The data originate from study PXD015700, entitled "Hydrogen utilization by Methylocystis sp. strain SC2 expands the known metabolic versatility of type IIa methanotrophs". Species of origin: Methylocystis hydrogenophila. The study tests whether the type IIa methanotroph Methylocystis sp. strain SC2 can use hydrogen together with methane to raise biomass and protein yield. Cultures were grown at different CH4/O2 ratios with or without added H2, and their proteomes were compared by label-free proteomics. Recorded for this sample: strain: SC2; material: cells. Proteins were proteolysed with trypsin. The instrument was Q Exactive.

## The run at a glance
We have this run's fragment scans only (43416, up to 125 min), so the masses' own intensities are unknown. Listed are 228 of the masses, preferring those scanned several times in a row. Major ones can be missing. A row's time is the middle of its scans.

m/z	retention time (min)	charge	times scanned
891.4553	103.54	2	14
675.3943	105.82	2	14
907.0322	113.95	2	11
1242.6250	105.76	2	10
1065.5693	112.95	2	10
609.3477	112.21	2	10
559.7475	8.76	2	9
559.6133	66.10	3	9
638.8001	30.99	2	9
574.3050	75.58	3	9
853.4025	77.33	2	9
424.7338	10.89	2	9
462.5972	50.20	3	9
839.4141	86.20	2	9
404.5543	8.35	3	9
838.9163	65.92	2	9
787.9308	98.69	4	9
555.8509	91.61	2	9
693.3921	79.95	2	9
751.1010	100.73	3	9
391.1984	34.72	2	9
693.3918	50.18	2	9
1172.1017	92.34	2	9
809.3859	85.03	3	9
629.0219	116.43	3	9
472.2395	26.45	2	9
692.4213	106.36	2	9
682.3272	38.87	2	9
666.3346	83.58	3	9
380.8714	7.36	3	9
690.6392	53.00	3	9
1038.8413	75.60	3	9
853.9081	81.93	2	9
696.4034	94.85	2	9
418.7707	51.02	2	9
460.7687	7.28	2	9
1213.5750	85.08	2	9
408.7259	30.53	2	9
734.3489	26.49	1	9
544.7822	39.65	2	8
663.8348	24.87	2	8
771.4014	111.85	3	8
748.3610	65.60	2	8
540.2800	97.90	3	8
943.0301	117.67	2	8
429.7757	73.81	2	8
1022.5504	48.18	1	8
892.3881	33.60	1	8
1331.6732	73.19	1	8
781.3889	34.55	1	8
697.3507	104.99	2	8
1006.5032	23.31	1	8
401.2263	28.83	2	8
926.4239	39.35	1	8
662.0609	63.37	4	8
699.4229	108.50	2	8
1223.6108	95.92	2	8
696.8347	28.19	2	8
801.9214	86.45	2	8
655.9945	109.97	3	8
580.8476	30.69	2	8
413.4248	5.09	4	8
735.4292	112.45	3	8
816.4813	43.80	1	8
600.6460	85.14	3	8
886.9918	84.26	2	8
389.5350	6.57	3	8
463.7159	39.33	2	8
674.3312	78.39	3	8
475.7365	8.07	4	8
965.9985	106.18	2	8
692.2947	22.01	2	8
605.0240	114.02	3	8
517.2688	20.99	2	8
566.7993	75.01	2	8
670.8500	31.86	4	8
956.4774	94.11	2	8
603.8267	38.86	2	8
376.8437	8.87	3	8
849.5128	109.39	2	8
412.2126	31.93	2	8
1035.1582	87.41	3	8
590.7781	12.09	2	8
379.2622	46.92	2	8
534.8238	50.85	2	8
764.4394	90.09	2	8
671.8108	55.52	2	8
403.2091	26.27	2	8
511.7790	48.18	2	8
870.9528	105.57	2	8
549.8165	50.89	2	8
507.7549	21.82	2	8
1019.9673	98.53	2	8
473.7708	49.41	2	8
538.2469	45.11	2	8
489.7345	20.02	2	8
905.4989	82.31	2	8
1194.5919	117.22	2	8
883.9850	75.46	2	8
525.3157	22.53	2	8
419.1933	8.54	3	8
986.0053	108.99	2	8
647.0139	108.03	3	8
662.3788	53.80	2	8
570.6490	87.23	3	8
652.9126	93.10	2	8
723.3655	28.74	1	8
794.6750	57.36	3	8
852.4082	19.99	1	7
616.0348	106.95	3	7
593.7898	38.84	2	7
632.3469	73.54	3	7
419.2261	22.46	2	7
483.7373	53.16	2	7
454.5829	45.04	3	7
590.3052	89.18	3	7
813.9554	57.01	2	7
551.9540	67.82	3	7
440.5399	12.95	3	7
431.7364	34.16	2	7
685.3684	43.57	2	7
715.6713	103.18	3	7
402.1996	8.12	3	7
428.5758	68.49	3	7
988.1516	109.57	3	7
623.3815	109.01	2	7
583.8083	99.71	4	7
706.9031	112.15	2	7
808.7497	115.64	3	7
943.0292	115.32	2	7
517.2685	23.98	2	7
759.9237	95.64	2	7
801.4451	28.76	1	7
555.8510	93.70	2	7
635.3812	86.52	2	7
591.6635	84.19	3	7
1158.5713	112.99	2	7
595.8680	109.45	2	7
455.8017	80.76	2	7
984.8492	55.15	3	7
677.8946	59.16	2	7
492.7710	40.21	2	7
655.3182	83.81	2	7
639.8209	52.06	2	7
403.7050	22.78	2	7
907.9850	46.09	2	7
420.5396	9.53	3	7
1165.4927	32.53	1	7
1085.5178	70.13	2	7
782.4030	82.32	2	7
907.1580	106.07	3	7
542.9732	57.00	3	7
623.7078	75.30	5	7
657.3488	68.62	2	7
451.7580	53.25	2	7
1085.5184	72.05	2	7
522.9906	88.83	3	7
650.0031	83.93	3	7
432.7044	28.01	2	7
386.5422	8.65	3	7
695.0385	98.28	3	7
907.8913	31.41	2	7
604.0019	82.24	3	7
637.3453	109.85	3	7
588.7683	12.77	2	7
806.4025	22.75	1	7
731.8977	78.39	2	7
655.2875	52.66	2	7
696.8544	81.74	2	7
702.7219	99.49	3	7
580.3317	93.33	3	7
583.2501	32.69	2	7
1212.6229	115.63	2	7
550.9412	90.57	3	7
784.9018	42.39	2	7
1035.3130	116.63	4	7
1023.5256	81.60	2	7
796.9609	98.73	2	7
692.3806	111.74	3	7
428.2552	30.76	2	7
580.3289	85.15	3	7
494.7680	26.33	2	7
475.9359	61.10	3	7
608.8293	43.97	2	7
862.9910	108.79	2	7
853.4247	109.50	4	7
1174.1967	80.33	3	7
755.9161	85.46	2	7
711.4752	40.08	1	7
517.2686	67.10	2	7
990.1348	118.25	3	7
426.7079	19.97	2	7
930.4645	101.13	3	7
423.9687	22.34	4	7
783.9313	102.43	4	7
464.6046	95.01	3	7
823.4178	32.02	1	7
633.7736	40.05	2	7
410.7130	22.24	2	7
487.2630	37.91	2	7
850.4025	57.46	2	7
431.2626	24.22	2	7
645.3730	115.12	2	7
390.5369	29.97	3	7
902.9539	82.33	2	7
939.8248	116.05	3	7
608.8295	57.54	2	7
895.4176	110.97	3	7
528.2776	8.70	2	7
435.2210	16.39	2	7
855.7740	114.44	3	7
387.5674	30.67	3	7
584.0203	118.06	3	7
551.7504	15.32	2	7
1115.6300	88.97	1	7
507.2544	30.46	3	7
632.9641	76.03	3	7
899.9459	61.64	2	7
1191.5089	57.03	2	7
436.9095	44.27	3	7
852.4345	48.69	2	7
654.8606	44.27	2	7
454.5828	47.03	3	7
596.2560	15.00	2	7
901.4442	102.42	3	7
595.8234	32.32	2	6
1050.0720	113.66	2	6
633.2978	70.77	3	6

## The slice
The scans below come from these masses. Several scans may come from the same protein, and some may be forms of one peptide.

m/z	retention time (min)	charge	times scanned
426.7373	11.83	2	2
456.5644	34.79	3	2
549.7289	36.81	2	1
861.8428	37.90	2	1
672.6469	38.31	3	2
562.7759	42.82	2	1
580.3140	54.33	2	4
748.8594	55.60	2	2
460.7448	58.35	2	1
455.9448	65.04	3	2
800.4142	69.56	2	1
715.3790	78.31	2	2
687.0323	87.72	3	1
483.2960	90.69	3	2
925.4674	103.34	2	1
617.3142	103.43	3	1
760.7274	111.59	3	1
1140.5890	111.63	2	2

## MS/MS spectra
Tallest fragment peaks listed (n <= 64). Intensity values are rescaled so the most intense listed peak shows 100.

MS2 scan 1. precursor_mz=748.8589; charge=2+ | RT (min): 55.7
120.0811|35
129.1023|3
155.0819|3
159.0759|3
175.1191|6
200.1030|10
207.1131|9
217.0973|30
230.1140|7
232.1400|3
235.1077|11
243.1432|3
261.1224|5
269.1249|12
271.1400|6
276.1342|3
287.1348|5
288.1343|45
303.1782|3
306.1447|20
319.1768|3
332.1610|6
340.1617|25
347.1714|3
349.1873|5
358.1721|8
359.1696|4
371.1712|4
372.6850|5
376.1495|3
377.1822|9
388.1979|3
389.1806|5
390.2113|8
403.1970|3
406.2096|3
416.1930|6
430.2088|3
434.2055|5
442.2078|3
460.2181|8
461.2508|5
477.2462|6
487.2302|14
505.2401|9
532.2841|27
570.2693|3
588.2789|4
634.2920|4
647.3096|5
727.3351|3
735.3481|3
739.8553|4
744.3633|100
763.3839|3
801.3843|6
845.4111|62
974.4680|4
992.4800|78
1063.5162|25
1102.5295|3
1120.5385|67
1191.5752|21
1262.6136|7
Leading candidate: FSAAGAFTPDAASAGR - 99%
Source protein: Aminopeptidase N (pepN, A0ABX6EIG8, Methylocystis rosea)
Fragment assignments: y1 175.1191, y2 232.1400, y3 303.1782, y4 390.2113, y5 461.2508, y6 532.2841, y7 647.3096, y8 744.3633, y8++ 372.6850, y9 845.4111, y10 992.4800, y11 1063.5162, y12 1120.5385, y13 1191.5752, y14 1262.6136, b2 235.1077, b3 306.1447, b4 377.1822, b5 434.2055, b6 505.2401, y8-NH3 727.3351, y10-H2O 974.4680, y12-H2O 1102.5295, b2-H2O 217.0973, b3-H2O 288.1343, b4-H2O 359.1696, b5-H2O 416.1930, b6-H2O 487.2302, b7-H2O 634.2920, b8-H2O 735.3481, a2 207.1131, a4 349.1873, a5 406.2096, a6 477.2462, p-H2O++ 739.8553, int. SA 159.0759, int. AAG 200.1030, int. SAA 230.1140, int. AAGA 271.1400, int. GAF 276.1342, int. SAAG 287.1348, int. AGAF 347.1714, F immonium 120.0811

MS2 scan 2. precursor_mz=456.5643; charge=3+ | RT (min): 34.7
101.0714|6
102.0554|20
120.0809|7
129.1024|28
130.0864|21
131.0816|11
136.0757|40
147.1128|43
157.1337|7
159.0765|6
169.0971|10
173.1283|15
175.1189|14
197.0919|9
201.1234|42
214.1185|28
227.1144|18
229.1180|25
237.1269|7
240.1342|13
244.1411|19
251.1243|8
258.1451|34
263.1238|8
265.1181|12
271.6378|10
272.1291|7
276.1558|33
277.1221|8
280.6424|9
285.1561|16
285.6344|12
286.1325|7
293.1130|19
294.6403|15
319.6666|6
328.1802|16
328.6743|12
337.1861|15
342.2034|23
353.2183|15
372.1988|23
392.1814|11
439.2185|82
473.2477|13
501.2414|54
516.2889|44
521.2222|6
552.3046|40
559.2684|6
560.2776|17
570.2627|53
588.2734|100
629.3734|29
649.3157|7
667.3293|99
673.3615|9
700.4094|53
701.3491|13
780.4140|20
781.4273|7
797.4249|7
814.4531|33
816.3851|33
Leading candidate: SRQESLDIYEK - 99%
Source protein: Aspartyl-tRNA amidotransferase subunit B (LMG27198_31660, A0A9W6GWK4, Methylocystis echinoides)
Fragment assignments: y1 147.1128, y2 276.1558, y3 439.2185, y4 552.3046, y5 667.3293, y6 780.4140, b2 244.1411, b3 372.1988, b4 501.2414, b4++ 251.1243, b5 588.2734, b5++ 294.6403, b7 816.3851, y1-H2O 129.1024, y1-NH3 130.0864, y2-H2O 258.1451, y5-H2O 649.3157, b2-NH3 227.1144, b5-H2O 570.2627, b5-H2O++ 285.6344, a4 473.2477, a5 560.2776, int. SL-CO 173.1283, int. SL 201.1234, int. LD 229.1180, int. YE-CO 265.1181, int. YE 293.1130, int. LDI 342.2034, int. DIY 392.1814, int. DIYE 521.2222, Q immonium 101.0714, E immonium 102.0554, Y immonium 136.0757
Further peaks fit a co-eluting peptide: VNALNNIR (2+), giving y1 175.1189, b2 214.1185, b3 285.1561, y4 516.2889, y5 629.3734, y6 700.4094, y7 814.4531

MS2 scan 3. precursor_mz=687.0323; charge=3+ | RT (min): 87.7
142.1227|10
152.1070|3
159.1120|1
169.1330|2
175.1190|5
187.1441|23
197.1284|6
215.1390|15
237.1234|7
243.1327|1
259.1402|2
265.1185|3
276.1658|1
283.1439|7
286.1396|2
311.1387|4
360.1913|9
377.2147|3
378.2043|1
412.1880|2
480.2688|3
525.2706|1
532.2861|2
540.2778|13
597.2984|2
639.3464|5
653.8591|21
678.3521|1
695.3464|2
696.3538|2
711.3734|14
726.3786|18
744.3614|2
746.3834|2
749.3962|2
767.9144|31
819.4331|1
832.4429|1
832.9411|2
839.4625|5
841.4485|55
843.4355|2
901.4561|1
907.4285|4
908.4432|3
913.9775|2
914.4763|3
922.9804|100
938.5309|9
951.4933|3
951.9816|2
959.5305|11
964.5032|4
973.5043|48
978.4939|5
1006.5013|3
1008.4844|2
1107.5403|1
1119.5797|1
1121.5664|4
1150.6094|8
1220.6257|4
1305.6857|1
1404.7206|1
Leading candidate: ITYFLDRPDVLSVYTTR - 99%
Source protein: Aminopeptidase N (pepN, A0ABX6EIG8, Methylocystis rosea)
Fragment assignments: y1 175.1190, y2 276.1658, y3 377.2147, y4 540.2778, y5 639.3464, y6 726.3786, y7 839.4625, y8 938.5309, y10 1150.6094, y11++ 653.8591, y12++ 711.3734, y13++ 767.9144, y14++ 841.4485, y15++ 922.9804, y16++ 973.5043, b2 215.1390, b3 378.2043, b4 525.2706, b9 1121.5664, b10 1220.6257, y2-NH3 259.1402, y12-NH3 1404.7206, y14-H2O++ 832.4429, y15-H2O++ 913.9775, y16-H2O++ 964.5032, b2-H2O 197.1284, b3-H2O 360.1913, b14-H2O++ 832.9411, a2 187.1441, int. TY-CO 237.1234, int. TY 265.1185, int. YF-CO 283.1439, int. YF 311.1387, int. TYF 412.1880, int. FLDR 532.2861, y15-H2O++ isotope 914.4763
Further peaks fit a co-eluting peptide: GDLEPLANEFLR (2+), giving b3 286.1396, y5 678.3521, b7 696.3538, y6 749.3962, y8 959.5305

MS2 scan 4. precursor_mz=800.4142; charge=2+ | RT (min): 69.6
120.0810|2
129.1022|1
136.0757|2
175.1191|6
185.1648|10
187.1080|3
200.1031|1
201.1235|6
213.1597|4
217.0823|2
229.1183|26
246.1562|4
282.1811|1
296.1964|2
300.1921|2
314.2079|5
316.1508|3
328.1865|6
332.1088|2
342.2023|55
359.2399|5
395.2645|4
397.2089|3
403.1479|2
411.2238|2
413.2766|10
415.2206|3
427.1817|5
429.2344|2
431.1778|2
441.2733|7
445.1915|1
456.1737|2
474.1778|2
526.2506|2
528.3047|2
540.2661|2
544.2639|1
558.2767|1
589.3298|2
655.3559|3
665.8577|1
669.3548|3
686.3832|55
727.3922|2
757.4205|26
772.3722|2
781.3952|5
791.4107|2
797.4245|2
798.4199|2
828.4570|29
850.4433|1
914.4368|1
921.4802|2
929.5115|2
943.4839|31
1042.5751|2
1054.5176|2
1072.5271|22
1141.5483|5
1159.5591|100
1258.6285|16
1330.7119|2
Leading candidate: LDLVSEDAAPTELAR - 99%
Source protein: Aminopeptidase N (pepN, A0ABX6EIG8, Methylocystis rosea)
Fragment assignments: y1 175.1191, y2 246.1562, y3 359.2399, y5 589.3298, y6 686.3832, y7 757.4205, y8 828.4570, y9 943.4839, y10 1072.5271, y11 1159.5591, y12 1258.6285, b2 229.1183, b3 342.2023, b4 441.2733, b5 528.3047, b7 772.3722, y6-NH3 669.3548, y10-H2O 1054.5176, y11-H2O 1141.5483, a2 201.1235, a3 314.2079, a4 413.2766, p-H2O++ 791.4107, int. LV-CO 185.1648, int. VS 187.1080, int. LV 213.1597, int. SE 217.0823, int. LVS-H2O 282.1811, int. LVS 300.1921, int. VSE 316.1508, int. DLV 328.1865, int. SED 332.1088, int. SEDA 403.1479, int. DLVS 415.2206, int. LVSE 429.2344, int. VSED 431.1778

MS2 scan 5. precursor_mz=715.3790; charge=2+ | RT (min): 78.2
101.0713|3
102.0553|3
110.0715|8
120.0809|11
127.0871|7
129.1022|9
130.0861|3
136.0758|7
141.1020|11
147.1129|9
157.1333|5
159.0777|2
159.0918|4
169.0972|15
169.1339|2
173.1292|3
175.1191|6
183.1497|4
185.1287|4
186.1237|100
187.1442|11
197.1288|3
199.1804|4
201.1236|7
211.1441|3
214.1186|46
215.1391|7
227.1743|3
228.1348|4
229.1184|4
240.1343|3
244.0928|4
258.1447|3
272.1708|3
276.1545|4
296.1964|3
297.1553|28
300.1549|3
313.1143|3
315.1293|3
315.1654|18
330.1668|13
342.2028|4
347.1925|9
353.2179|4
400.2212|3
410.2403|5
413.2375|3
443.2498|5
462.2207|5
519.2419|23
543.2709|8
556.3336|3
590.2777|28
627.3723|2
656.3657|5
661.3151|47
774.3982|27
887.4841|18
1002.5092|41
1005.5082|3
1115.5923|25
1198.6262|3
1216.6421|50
Leading candidate: NVTLDLLAAGDAEK - 99%
Source protein: Aminopeptidase N (pepN, A0ABX6EIG8, Methylocystis rosea)
Fragment assignments: y1 147.1129, y2 276.1545, y3 347.1925, y4 462.2207, y5 519.2419, y6 590.2777, y7 661.3151, y8 774.3982, y9 887.4841, y10 1002.5092, y11 1115.5923, y12 1216.6421, b2 214.1186, b3 315.1654, b6 656.3657, y1-H2O 129.1022, y1-NH3 130.0861, y2-H2O 258.1447, y3-NH3 330.1668, y12-H2O 1198.6262, b3-H2O 297.1553, b4-H2O 410.2403, a2 186.1237, int. LA-CO 157.1333, int. VT-CO 173.1292, int. LA 185.1287, int. TL-CO 187.1442, int. TL-H2O 197.1288, int. LL-CO 199.1804, int. VT 201.1236, int. TL 215.1391, int. LL 227.1743, int. LD 229.1184, int. AGD 244.0928, int. AAGD 315.1293, int. LDL 342.2028, int. DLLA 413.2375, int. TLDL 443.2498, E immonium 102.0553

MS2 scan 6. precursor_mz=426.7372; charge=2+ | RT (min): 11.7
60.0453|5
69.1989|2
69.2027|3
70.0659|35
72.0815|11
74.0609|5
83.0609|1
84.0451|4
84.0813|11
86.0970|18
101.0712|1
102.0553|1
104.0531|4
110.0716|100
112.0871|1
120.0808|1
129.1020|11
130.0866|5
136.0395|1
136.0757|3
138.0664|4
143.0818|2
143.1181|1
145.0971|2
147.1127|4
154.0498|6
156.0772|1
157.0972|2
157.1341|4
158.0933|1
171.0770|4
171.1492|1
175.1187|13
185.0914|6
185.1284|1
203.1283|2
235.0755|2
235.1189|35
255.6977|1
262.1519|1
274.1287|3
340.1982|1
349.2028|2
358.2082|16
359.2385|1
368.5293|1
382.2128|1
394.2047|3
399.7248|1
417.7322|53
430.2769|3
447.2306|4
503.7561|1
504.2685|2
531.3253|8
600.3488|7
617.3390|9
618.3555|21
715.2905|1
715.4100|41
Leading candidate: HPSTAAIR - 99%
Source protein: Aminopeptidase N (pepN, A0ABX6EIG8, Methylocystis rosea)
Fragment assignments: y1 175.1187, y3 359.2385, y4 430.2769, y5 531.3253, y6 618.3555, y7 715.4100, y7++ 358.2082, b2 235.1189, y1-NH3 158.0933, y6-H2O 600.3488, y7-H2O++ 349.2028, p-H2O++ 417.7322, int. AA 143.0818, int. PS-CO 157.0972, int. AI-CO 157.1341, int. PS 185.0914, int. AI 185.1284, S immonium 60.0453, P immonium 70.0659, T immonium 74.0609, L/I immonium 86.0970, H immonium 110.0716, R-NH3 immonium 112.0871

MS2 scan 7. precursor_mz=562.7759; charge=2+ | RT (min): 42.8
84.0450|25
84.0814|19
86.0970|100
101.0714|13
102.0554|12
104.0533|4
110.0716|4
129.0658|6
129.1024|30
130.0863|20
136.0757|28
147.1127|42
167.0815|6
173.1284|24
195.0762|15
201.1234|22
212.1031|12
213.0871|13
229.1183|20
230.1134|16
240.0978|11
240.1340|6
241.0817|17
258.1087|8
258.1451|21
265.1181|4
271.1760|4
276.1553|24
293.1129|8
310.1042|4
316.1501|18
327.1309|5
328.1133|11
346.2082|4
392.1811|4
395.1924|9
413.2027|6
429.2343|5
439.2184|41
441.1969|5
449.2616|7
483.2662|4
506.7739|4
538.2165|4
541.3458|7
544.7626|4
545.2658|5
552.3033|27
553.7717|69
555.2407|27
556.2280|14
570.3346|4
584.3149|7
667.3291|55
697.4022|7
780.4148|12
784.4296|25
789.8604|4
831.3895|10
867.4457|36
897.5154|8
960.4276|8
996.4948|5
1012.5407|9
Compared with scan 2, the neutral mass is about 243.13 Da lighter. Shared peaks include scan 2's y1, y2, y3, y4, y5 and y6. Moved by the same mass: that scan's b4 to 258.1087 (b2 here).
Leading candidate: QESLDIYEK - 99%
Source protein: Aspartyl-tRNA amidotransferase subunit B (LMG27198_31660, A0A9W6GWK4, Methylocystis echinoides)
Fragment assignments: y1 147.1127, y2 276.1553, y3 439.2184, y4 552.3033, y5 667.3291, y6 780.4148, y7 867.4457, y8 996.4948, b2 258.1087, y1-H2O 129.1024, y1-NH3 130.0863, y2-H2O 258.1451, b2-H2O 240.0978, b2-NH3 241.0817, b3-H2O 327.1309, b3-NH3 328.1133, b4-NH3 441.1969, b5-H2O 555.2407, b5-NH3 556.2280, b7-H2O 831.3895, b8-H2O 960.4276, a1 101.0714, a2 230.1134, p-H2O++ 553.7717, int. SL-CO 173.1284, int. SL 201.1234, int. YE-CO 265.1181, int. YE 293.1129, int. SLD 316.1501, int. DIY 392.1811, E-H2O immonium 84.0450, K-NH3 immonium 84.0814, L/I immonium 86.0970, E immonium 102.0554, Y immonium 136.0757
Further peaks fit a co-eluting peptide: IDISLTHAGAK (2+), giving b2 229.1183, y4 346.2082, b4 429.2343, y5 483.2662, y6 584.3149, y7 697.4022, y8 784.4296, y9 897.5154, y10 1012.5407

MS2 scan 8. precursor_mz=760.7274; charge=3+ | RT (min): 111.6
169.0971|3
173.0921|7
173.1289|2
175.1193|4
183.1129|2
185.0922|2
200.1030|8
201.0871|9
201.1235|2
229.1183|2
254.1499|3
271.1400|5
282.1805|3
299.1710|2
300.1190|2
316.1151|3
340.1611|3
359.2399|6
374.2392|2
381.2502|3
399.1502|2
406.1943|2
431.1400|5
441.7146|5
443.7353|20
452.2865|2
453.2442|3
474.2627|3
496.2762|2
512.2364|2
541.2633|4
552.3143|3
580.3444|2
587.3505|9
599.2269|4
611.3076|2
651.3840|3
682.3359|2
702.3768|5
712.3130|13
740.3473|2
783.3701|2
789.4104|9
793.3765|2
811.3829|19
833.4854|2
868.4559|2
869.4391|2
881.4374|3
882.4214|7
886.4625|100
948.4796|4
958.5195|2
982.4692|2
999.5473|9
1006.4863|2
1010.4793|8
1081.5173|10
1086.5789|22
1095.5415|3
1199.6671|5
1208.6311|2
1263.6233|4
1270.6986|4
Leading candidate: AEDDPALVAQALSLPSDIDLAR - 99%
Source protein: Aminopeptidase N (pepN, A0ABX6EIG8, Methylocystis rosea)
Fragment assignments: y1 175.1193, y3 359.2399, y4 474.2627, y5 587.3505, y6 702.3768, y7 789.4104, y8 886.4625, y8++ 443.7353, y9 999.5473, y10 1086.5789, y11 1199.6671, y12 1270.6986, b2 201.0871, b3 316.1151, b4 431.1400, b6 599.2269, b7 712.3130, b8 811.3829, b9 882.4214, b10 1010.4793, b11 1081.5173, y8-H2O 868.4559, y8-NH3 869.4391, b8-H2O 793.3765, b13-H2O 1263.6233, a2 173.0921, int. PA 169.0971, int. LS-CO 173.1289, int. LS-H2O 183.1129, int. PS 185.0922, int. AQ 200.1030, int. LS 201.1235, int. DI 229.1183, int. AQA 271.1400, int. PAL 282.1805, int. VAQ 299.1710, int. PSD 300.1190, int. PALV 381.2502, int. DDPA 399.1502, int. PALVA 452.2865, int. PALVAQ 580.3444

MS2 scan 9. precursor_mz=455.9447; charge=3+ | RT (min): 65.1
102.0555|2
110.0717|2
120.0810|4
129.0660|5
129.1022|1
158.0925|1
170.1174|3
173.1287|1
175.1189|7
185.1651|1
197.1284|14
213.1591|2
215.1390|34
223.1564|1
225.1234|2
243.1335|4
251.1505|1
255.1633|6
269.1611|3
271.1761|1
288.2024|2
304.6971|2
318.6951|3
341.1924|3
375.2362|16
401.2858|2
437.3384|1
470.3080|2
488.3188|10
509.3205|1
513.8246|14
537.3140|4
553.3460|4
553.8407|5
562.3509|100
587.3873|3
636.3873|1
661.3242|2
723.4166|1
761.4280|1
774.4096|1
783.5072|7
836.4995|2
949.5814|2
Leading candidate: EIPSRPVVSLLR - 99%
Source protein: Aminopeptidase N (pepN, A0ABX6EIG8, Methylocystis rosea)
Fragment assignments: y1 175.1189, y2 288.2024, y3 401.2858, y4 488.3188, y5 587.3873, y7 783.5072, y8++ 470.3080, y9++ 513.8246, y10++ 562.3509, y10+++ 375.2362, b2 243.1335, y1-NH3 158.0925, y2-NH3 271.1761, y10-H2O++ 553.3460, y10-NH3++ 553.8407, b2-H2O 225.1234, b7-H2O 761.4280, a1 102.0555, a2 215.1390, int. PV 197.1284, int. PSR 341.1924, int. PSRPV 537.3140

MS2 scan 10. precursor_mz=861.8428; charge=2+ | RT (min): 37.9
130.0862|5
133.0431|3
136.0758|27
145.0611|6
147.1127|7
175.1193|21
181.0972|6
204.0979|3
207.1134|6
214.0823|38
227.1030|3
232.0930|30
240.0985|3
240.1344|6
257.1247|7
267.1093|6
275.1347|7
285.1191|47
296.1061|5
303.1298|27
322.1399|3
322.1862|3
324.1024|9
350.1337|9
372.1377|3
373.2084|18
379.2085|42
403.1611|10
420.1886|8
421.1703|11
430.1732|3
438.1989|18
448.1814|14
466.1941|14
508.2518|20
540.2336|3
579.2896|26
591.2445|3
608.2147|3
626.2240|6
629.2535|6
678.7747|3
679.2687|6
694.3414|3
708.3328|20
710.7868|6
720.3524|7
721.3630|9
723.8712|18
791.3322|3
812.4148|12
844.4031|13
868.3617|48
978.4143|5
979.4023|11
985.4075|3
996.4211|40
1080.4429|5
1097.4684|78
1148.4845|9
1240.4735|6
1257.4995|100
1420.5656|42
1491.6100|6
Leading candidate: SGSAYC(cam)TQC(cam)EAEGFR - 99%
Source protein: Aminopeptidase N (pepN, A0ABX6EIG8, Methylocystis rosea)
Fragment assignments: y1 175.1193, y2 322.1862, y3 379.2085, y4 508.2518, y5 579.2896, y6 708.3328, y7 868.3617, y8 996.4211, y9 1097.4684, y10 1257.4995, y10++ 629.2535, y11 1420.5656, y11++ 710.7868, y12 1491.6100, b2 145.0611, b3 232.0930, b4 303.1298, b5 466.1941, b6 626.2240, y8-H2O 978.4143, y8-NH3 979.4023, y9-NH3 1080.4429, y9-H2O++ 540.2336, y10-NH3 1240.4735, b3-H2O 214.0823, b4-H2O 285.1191, b5-H2O 448.1814, b6-H2O 608.2147, a3 204.0979, a4 275.1347, a5 438.1989, int. YC(cam)-CO 296.1061, int. SAY 322.1399, int. YC(cam) 324.1024, C(cam) immonium 133.0431, Y immonium 136.0758

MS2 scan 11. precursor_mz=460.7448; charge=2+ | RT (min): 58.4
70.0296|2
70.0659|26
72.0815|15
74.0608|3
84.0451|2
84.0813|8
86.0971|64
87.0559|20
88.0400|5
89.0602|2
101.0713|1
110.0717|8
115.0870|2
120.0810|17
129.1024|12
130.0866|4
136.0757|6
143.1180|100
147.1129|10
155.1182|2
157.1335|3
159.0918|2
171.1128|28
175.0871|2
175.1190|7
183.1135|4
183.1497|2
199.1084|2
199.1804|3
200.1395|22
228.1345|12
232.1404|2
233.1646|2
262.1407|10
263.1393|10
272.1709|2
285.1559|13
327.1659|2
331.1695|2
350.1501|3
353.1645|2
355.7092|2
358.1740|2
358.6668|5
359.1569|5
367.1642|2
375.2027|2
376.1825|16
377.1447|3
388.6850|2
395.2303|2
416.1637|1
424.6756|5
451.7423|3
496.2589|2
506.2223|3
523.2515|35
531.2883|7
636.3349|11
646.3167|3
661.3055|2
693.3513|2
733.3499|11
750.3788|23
Leading candidate: GLNIFNDK - 99%
Source protein: Aminopeptidase N (pepN, A0ABX6EIG8, Methylocystis rosea)
Fragment assignments: y1 147.1129, y2 262.1407, y3 376.1825, y4 523.2515, y5 636.3349, y6 750.3788, b2 171.1128, b3 285.1559, y1-H2O 129.1024, y1-NH3 130.0866, y3-H2O 358.1740, y3-NH3 359.1569, y4-NH3 506.2223, y6-NH3 733.3499, a2 143.1180, p-H2O++ 451.7423, int. LN-CO 200.1395, int. LN 228.1345, int. NIF 375.2027, int. FND 377.1447, K-NH3 immonium 84.0813, L/I immonium 86.0971, N immonium 87.0559, D immonium 88.0400, F immonium 120.0810

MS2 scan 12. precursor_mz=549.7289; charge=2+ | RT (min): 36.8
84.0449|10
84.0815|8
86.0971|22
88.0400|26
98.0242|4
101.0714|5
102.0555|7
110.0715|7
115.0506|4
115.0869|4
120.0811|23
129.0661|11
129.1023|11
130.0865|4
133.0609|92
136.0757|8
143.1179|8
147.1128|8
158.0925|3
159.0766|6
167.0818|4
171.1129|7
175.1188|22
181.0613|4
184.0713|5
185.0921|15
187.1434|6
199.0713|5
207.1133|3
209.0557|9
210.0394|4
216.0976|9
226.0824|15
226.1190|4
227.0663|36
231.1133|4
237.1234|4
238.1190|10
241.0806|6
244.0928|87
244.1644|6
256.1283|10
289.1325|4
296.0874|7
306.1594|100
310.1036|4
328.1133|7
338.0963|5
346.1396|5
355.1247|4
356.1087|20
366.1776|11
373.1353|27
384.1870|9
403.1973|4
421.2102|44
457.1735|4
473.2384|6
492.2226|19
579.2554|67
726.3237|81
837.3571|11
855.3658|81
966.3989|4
Leading candidate: DQEFSADMR - 99%
Source protein: Aminopeptidase N (pepN, A0ABX6EIG8, Methylocystis rosea)
Fragment assignments: y1 175.1188, y2 306.1594, y4 492.2226, y5 579.2554, y6 726.3237, y7 855.3658, b2 244.0928, b3 373.1353, y1-NH3 158.0925, y2-NH3 289.1325, y7-H2O 837.3571, y8-NH3 966.3989, b2-H2O 226.0824, b2-NH3 227.0663, b3-H2O 355.1247, b3-NH3 356.1087, a1 88.0400, a2 216.0976, int. SA 159.0766, E-H2O immonium 84.0449, Q immonium 101.0714, E immonium 102.0555, F immonium 120.0811

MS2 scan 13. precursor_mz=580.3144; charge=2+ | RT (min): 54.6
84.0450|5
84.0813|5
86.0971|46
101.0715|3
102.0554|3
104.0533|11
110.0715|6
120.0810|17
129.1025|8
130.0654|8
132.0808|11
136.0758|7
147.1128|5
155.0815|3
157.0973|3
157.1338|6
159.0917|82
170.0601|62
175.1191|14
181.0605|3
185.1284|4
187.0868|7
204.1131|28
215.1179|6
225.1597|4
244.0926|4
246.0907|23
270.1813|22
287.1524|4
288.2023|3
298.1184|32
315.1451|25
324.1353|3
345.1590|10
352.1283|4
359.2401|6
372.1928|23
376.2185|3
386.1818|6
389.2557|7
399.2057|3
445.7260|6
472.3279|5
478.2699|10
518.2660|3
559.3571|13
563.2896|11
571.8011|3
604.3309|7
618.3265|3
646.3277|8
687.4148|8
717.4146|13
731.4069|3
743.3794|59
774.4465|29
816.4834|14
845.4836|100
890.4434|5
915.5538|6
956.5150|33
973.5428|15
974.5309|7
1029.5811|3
Leading candidate: WQASQSLALR - 99%
Source protein: Aminopeptidase N (pepN, A0ABX6EIG8, Methylocystis rosea)
Fragment assignments: y1 175.1191, y2 288.2023, y3 359.2401, y4 472.3279, y5 559.3571, y6 687.4148, y7 774.4465, y8 845.4836, y9 973.5428, b2 315.1451, b3 386.1818, y9-NH3 956.5150, y9-H2O++ 478.2699, b2-NH3 298.1184, a2 287.1524, p-NH3++ 571.8011, int. LA-CO 157.1338, int. LA 185.1284, Q-NH3 immonium 84.0450, L/I immonium 86.0971, Q immonium 101.0715, W immonium 159.0917

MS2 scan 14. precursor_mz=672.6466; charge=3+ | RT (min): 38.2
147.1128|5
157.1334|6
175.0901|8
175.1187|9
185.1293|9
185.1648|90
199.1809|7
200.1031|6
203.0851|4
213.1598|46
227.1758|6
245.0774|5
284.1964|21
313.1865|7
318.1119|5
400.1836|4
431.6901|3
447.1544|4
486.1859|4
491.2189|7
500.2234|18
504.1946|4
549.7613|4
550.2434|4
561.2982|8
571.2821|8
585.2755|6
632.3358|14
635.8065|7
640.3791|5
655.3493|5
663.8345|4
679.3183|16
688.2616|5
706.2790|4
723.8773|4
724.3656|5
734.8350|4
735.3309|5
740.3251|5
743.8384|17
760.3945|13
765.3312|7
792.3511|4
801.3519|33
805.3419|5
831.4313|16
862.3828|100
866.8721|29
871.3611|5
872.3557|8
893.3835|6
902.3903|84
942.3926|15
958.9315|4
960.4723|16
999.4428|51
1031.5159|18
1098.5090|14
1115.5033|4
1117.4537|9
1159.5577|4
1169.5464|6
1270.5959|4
Leading candidate: unassigned

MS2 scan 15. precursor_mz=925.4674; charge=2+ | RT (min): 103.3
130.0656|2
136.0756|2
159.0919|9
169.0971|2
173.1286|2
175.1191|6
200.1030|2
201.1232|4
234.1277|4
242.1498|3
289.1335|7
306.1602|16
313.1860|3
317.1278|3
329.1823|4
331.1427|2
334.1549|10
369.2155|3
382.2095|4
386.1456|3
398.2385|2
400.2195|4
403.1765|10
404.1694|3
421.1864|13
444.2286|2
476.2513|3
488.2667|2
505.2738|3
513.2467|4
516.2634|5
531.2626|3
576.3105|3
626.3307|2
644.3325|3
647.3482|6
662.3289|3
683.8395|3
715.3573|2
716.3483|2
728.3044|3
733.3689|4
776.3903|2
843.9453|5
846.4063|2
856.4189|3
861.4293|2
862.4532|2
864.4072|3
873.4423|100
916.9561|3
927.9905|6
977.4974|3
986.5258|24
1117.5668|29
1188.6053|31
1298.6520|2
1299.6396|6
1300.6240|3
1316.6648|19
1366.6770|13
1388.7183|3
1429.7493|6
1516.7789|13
Leading candidate: WFSLQAMIPEAATTQR - 99%
Source protein: Aminopeptidase N (pepN, A0ABX6EIG8, Methylocystis rosea)
Fragment assignments: y1 175.1191, y4 505.2738, y5 576.3105, y6 647.3482, y7 776.3903, y8 873.4423, y9 986.5258, y10 1117.5668, y11 1188.6053, y12 1316.6648, y13 1429.7493, y14 1516.7789, b2 334.1549, b3 421.1864, b5 662.3289, b6 733.3689, b7 864.4072, b8 977.4974, y8-NH3 856.4189, y12-H2O 1298.6520, y12-NH3 1299.6396, b3-H2O 403.1765, b4-H2O 516.2634, b6-H2O 715.3573, a2 306.1602, p-NH3++ 916.9561, int. SL-CO 173.1286, int. QA 200.1030, int. SL 201.1232, int. LQ 242.1498, int. LQA 313.1860, int. SLQ 329.1823, int. QAM 331.1427, int. SLQA 400.2195, int. LQAM 444.2286, int. FSLQ 476.2513, W immonium 159.0919

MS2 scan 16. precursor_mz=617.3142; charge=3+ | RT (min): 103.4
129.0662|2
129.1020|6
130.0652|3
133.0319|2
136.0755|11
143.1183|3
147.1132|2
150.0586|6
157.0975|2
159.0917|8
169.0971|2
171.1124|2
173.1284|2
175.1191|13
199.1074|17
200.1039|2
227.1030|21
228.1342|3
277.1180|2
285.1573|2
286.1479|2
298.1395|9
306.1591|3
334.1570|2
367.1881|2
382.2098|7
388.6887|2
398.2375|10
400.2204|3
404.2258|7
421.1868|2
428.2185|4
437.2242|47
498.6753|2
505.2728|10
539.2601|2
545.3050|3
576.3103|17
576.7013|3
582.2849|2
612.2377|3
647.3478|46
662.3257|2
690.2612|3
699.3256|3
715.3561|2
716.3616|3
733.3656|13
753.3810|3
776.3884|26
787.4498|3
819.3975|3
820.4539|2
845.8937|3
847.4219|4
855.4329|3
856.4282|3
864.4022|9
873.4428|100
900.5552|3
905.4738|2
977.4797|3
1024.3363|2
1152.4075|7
The same neutral mass as scan 15, in a different charge state and at about the same time. Recurring here: that scan's b6, b7, y1, y4, y5, y6, y7 and y8.
Leading candidate: WFSLQAMIPEAATTQR - 99%
Source protein: Aminopeptidase N (pepN, A0ABX6EIG8, Methylocystis rosea)
Fragment assignments: y1 175.1191, y3 404.2258, y4 505.2728, y5 576.3103, y6 647.3478, y7 776.3884, y8 873.4428, y8++ 437.2242, b2 334.1570, b3 421.1868, b5 662.3257, b6 733.3656, b7 864.4022, y2-NH3 286.1479, y8-H2O 855.4329, y8-H2O++ 428.2185, b6-H2O 715.3561, a2 306.1591, int. PE-CO 199.1074, int. QA 200.1039, int. PE 227.1030, int. PEA 298.1395, int. SLQA 400.2204, W immonium 159.0917

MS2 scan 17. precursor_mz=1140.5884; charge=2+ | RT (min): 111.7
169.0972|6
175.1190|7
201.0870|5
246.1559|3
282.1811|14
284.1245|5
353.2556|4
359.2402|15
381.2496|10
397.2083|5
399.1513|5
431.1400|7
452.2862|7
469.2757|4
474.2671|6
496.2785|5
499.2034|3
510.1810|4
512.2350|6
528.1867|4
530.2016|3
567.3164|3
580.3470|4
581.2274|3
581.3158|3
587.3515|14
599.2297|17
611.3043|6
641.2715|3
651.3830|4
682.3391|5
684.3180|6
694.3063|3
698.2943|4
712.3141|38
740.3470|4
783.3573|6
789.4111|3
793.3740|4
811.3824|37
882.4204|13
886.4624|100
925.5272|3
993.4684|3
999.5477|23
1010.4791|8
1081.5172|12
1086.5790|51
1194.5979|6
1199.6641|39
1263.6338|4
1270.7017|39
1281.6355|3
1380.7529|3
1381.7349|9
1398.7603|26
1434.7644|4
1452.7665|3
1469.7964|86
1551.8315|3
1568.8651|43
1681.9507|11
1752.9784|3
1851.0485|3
Same neutral mass as scan 8, at another charge and at about the same time. Shared peaks include scan 8's y4, y5, y7, y8, y9, y10, y11 and y12.
Leading candidate: AEDDPALVAQALSLPSDIDLAR - 99%
Source protein: Aminopeptidase N (pepN, A0ABX6EIG8, Methylocystis rosea)
Fragment assignments: y1 175.1190, y2 246.1559, y3 359.2402, y4 474.2671, y5 587.3515, y7 789.4111, y8 886.4624, y9 999.5477, y10 1086.5790, y11 1199.6641, y12 1270.7017, y13 1398.7603, y14 1469.7964, y15 1568.8651, y16 1681.9507, y17 1752.9784, y18++ 925.5272, b2 201.0870, b4 431.1400, b6 599.2297, b7 712.3141, b8 811.3824, b9 882.4204, b10 1010.4791, b11 1081.5172, b12 1194.5979, b13 1281.6355, y13-H2O 1380.7529, y13-NH3 1381.7349, y14-NH3 1452.7665, y15-NH3 1551.8315, b5-H2O 510.1810, b7-H2O 694.3063, b8-H2O 793.3740, a7 684.3180, int. PA 169.0972, int. PAL 282.1811, int. DPA 284.1245, int. PALV 381.2496, int. DPAL 397.2083, int. DDPA 399.1513, int. PALVA 452.2862, int. PALVAQ 580.3470

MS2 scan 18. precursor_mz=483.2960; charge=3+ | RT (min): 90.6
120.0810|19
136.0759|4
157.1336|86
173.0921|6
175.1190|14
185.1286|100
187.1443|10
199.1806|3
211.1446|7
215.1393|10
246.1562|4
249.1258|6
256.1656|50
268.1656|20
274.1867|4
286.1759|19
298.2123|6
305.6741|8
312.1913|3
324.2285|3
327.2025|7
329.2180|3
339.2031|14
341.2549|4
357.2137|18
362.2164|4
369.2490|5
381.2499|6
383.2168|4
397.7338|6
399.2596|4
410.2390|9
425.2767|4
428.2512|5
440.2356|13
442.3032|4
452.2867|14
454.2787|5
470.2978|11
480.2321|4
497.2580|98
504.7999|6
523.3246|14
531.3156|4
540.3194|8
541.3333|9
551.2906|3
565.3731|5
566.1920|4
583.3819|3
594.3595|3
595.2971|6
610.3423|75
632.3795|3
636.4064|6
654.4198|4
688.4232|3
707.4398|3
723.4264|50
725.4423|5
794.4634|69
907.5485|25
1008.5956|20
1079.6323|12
Leading candidate: LAALATLALLGGHAR - 99%
Source protein: Aminopeptidase N (pepN, A0ABX6EIG8, Methylocystis rosea)
Fragment assignments: y1 175.1190, y2 246.1562, y3 383.2168, y4 440.2356, y5 497.2580, y6 610.3423, y6++ 305.6741, y7 723.4264, y7++ 362.2164, y8 794.4634, y8++ 397.7338, y9 907.5485, y9++ 454.2787, y10 1008.5956, y10++ 504.7999, y11 1079.6323, y11++ 540.3194, y13++ 632.3795, b2 185.1286, b3 256.1656, b4 369.2490, b6 541.3333, b7 654.4198, y5-NH3 480.2321, y11-H2O++ 531.3156, b6-H2O 523.3246, b7-H2O 636.4064, b8-H2O 707.4398, a2 157.1336, a4 341.2549, int. AT 173.0921, int. TL-CO 187.1443, int. TL 215.1393, int. LAT-H2O 268.1656, int. LAT 286.1759, int. LAL 298.2123, int. AALA 327.2025, int. ALAT 357.2137, int. LATL 399.2596

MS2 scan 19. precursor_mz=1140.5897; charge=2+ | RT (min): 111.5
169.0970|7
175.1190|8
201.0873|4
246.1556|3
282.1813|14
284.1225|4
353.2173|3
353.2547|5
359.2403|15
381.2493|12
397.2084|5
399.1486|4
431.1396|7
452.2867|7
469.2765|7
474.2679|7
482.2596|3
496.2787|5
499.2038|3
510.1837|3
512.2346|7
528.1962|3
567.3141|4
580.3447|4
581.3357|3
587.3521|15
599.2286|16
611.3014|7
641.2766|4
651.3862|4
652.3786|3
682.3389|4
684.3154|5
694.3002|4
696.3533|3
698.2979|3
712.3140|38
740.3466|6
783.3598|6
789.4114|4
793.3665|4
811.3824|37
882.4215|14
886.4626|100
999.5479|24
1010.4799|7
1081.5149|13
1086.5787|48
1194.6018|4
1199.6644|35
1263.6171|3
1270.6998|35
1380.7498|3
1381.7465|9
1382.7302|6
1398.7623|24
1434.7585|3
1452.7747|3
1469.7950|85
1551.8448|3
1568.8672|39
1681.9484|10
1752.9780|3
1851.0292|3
The same precursor as scan 17 and at about the same time. Shared peaks include that scan's y10, y11, y12, y13, y14, y15, y16 and y17.
Leading candidate: AEDDPALVAQALSLPSDIDLAR - 99%
Source protein: Aminopeptidase N (pepN, A0ABX6EIG8, Methylocystis rosea)
Fragment assignments: y1 175.1190, y2 246.1556, y3 359.2403, y4 474.2679, y5 587.3521, y7 789.4114, y8 886.4626, y9 999.5479, y10 1086.5787, y11 1199.6644, y12 1270.6998, y13 1398.7623, y14 1469.7950, y15 1568.8672, y16 1681.9484, y17 1752.9780, b2 201.0873, b4 431.1396, b5 528.1962, b6 599.2286, b7 712.3140, b8 811.3824, b9 882.4215, b10 1010.4799, b11 1081.5149, b12 1194.6018, y13-H2O 1380.7498, y14-NH3 1452.7747, y15-NH3 1551.8448, b5-H2O 510.1837, b7-H2O 694.3002, b8-H2O 793.3665, b13-H2O 1263.6171, a7 684.3154, int. PA 169.0970, int. PAL 282.1813, int. DPA 284.1225, int. PALV 381.2493, int. DPAL 397.2084, int. DDPA 399.1486, int. PALVA 452.2867, int. PALVAQ 580.3447

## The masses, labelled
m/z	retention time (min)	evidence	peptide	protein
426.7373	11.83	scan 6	HPSTAAIR	pepN
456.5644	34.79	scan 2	SRQESLDIYEK	Aspartyl-tRNA amidotransferase subunit B (A0A9W6GWK4)
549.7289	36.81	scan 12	DQEFSADMR	pepN
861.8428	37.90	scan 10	SGSAYC(cam)TQC(cam)EAEGFR	pepN
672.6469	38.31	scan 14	unassigned	-
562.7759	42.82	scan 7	QESLDIYEK	Aspartyl-tRNA amidotransferase subunit B (A0A9W6GWK4)
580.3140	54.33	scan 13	WQASQSLALR	pepN
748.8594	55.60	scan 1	FSAAGAFTPDAASAGR	pepN
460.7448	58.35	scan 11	GLNIFNDK	pepN
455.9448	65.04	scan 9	EIPSRPVVSLLR	pepN
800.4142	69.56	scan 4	LDLVSEDAAPTELAR	pepN
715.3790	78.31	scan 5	NVTLDLLAAGDAEK	pepN
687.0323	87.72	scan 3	ITYFLDRPDVLSVYTTR	pepN
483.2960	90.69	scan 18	LAALATLALLGGHAR	pepN
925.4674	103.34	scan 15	WFSLQAMIPEAATTQR	pepN
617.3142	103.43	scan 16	WFSLQAMIPEAATTQR	pepN
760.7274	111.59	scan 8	AEDDPALVAQALSLPSDIDLAR	pepN
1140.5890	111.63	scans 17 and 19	AEDDPALVAQALSLPSDIDLAR	pepN

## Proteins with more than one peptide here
- Scans 1, 3, 4, 5, 6, 8, 9, 10, 11, 12, 13, 15, 16, 17, 18 and 19: 13 peptides of Aminopeptidase N (pepN, A0ABX6EIG8, Methylocystis rosea). These scans cover residues 3-10, 118-132, 134-150, 274-281, 334-342, 504-518, 534-545, 576-585, 612-633, 670-685, 690-703, 722-736 and 757-772 of its 878 residues.
- Scans 2 and 7: 2 peptides of Aspartyl-tRNA amidotransferase subunit B (LMG27198_31660, A0A9W6GWK4, Methylocystis echinoides). These scans cover residues 67-77 of its 156 residues.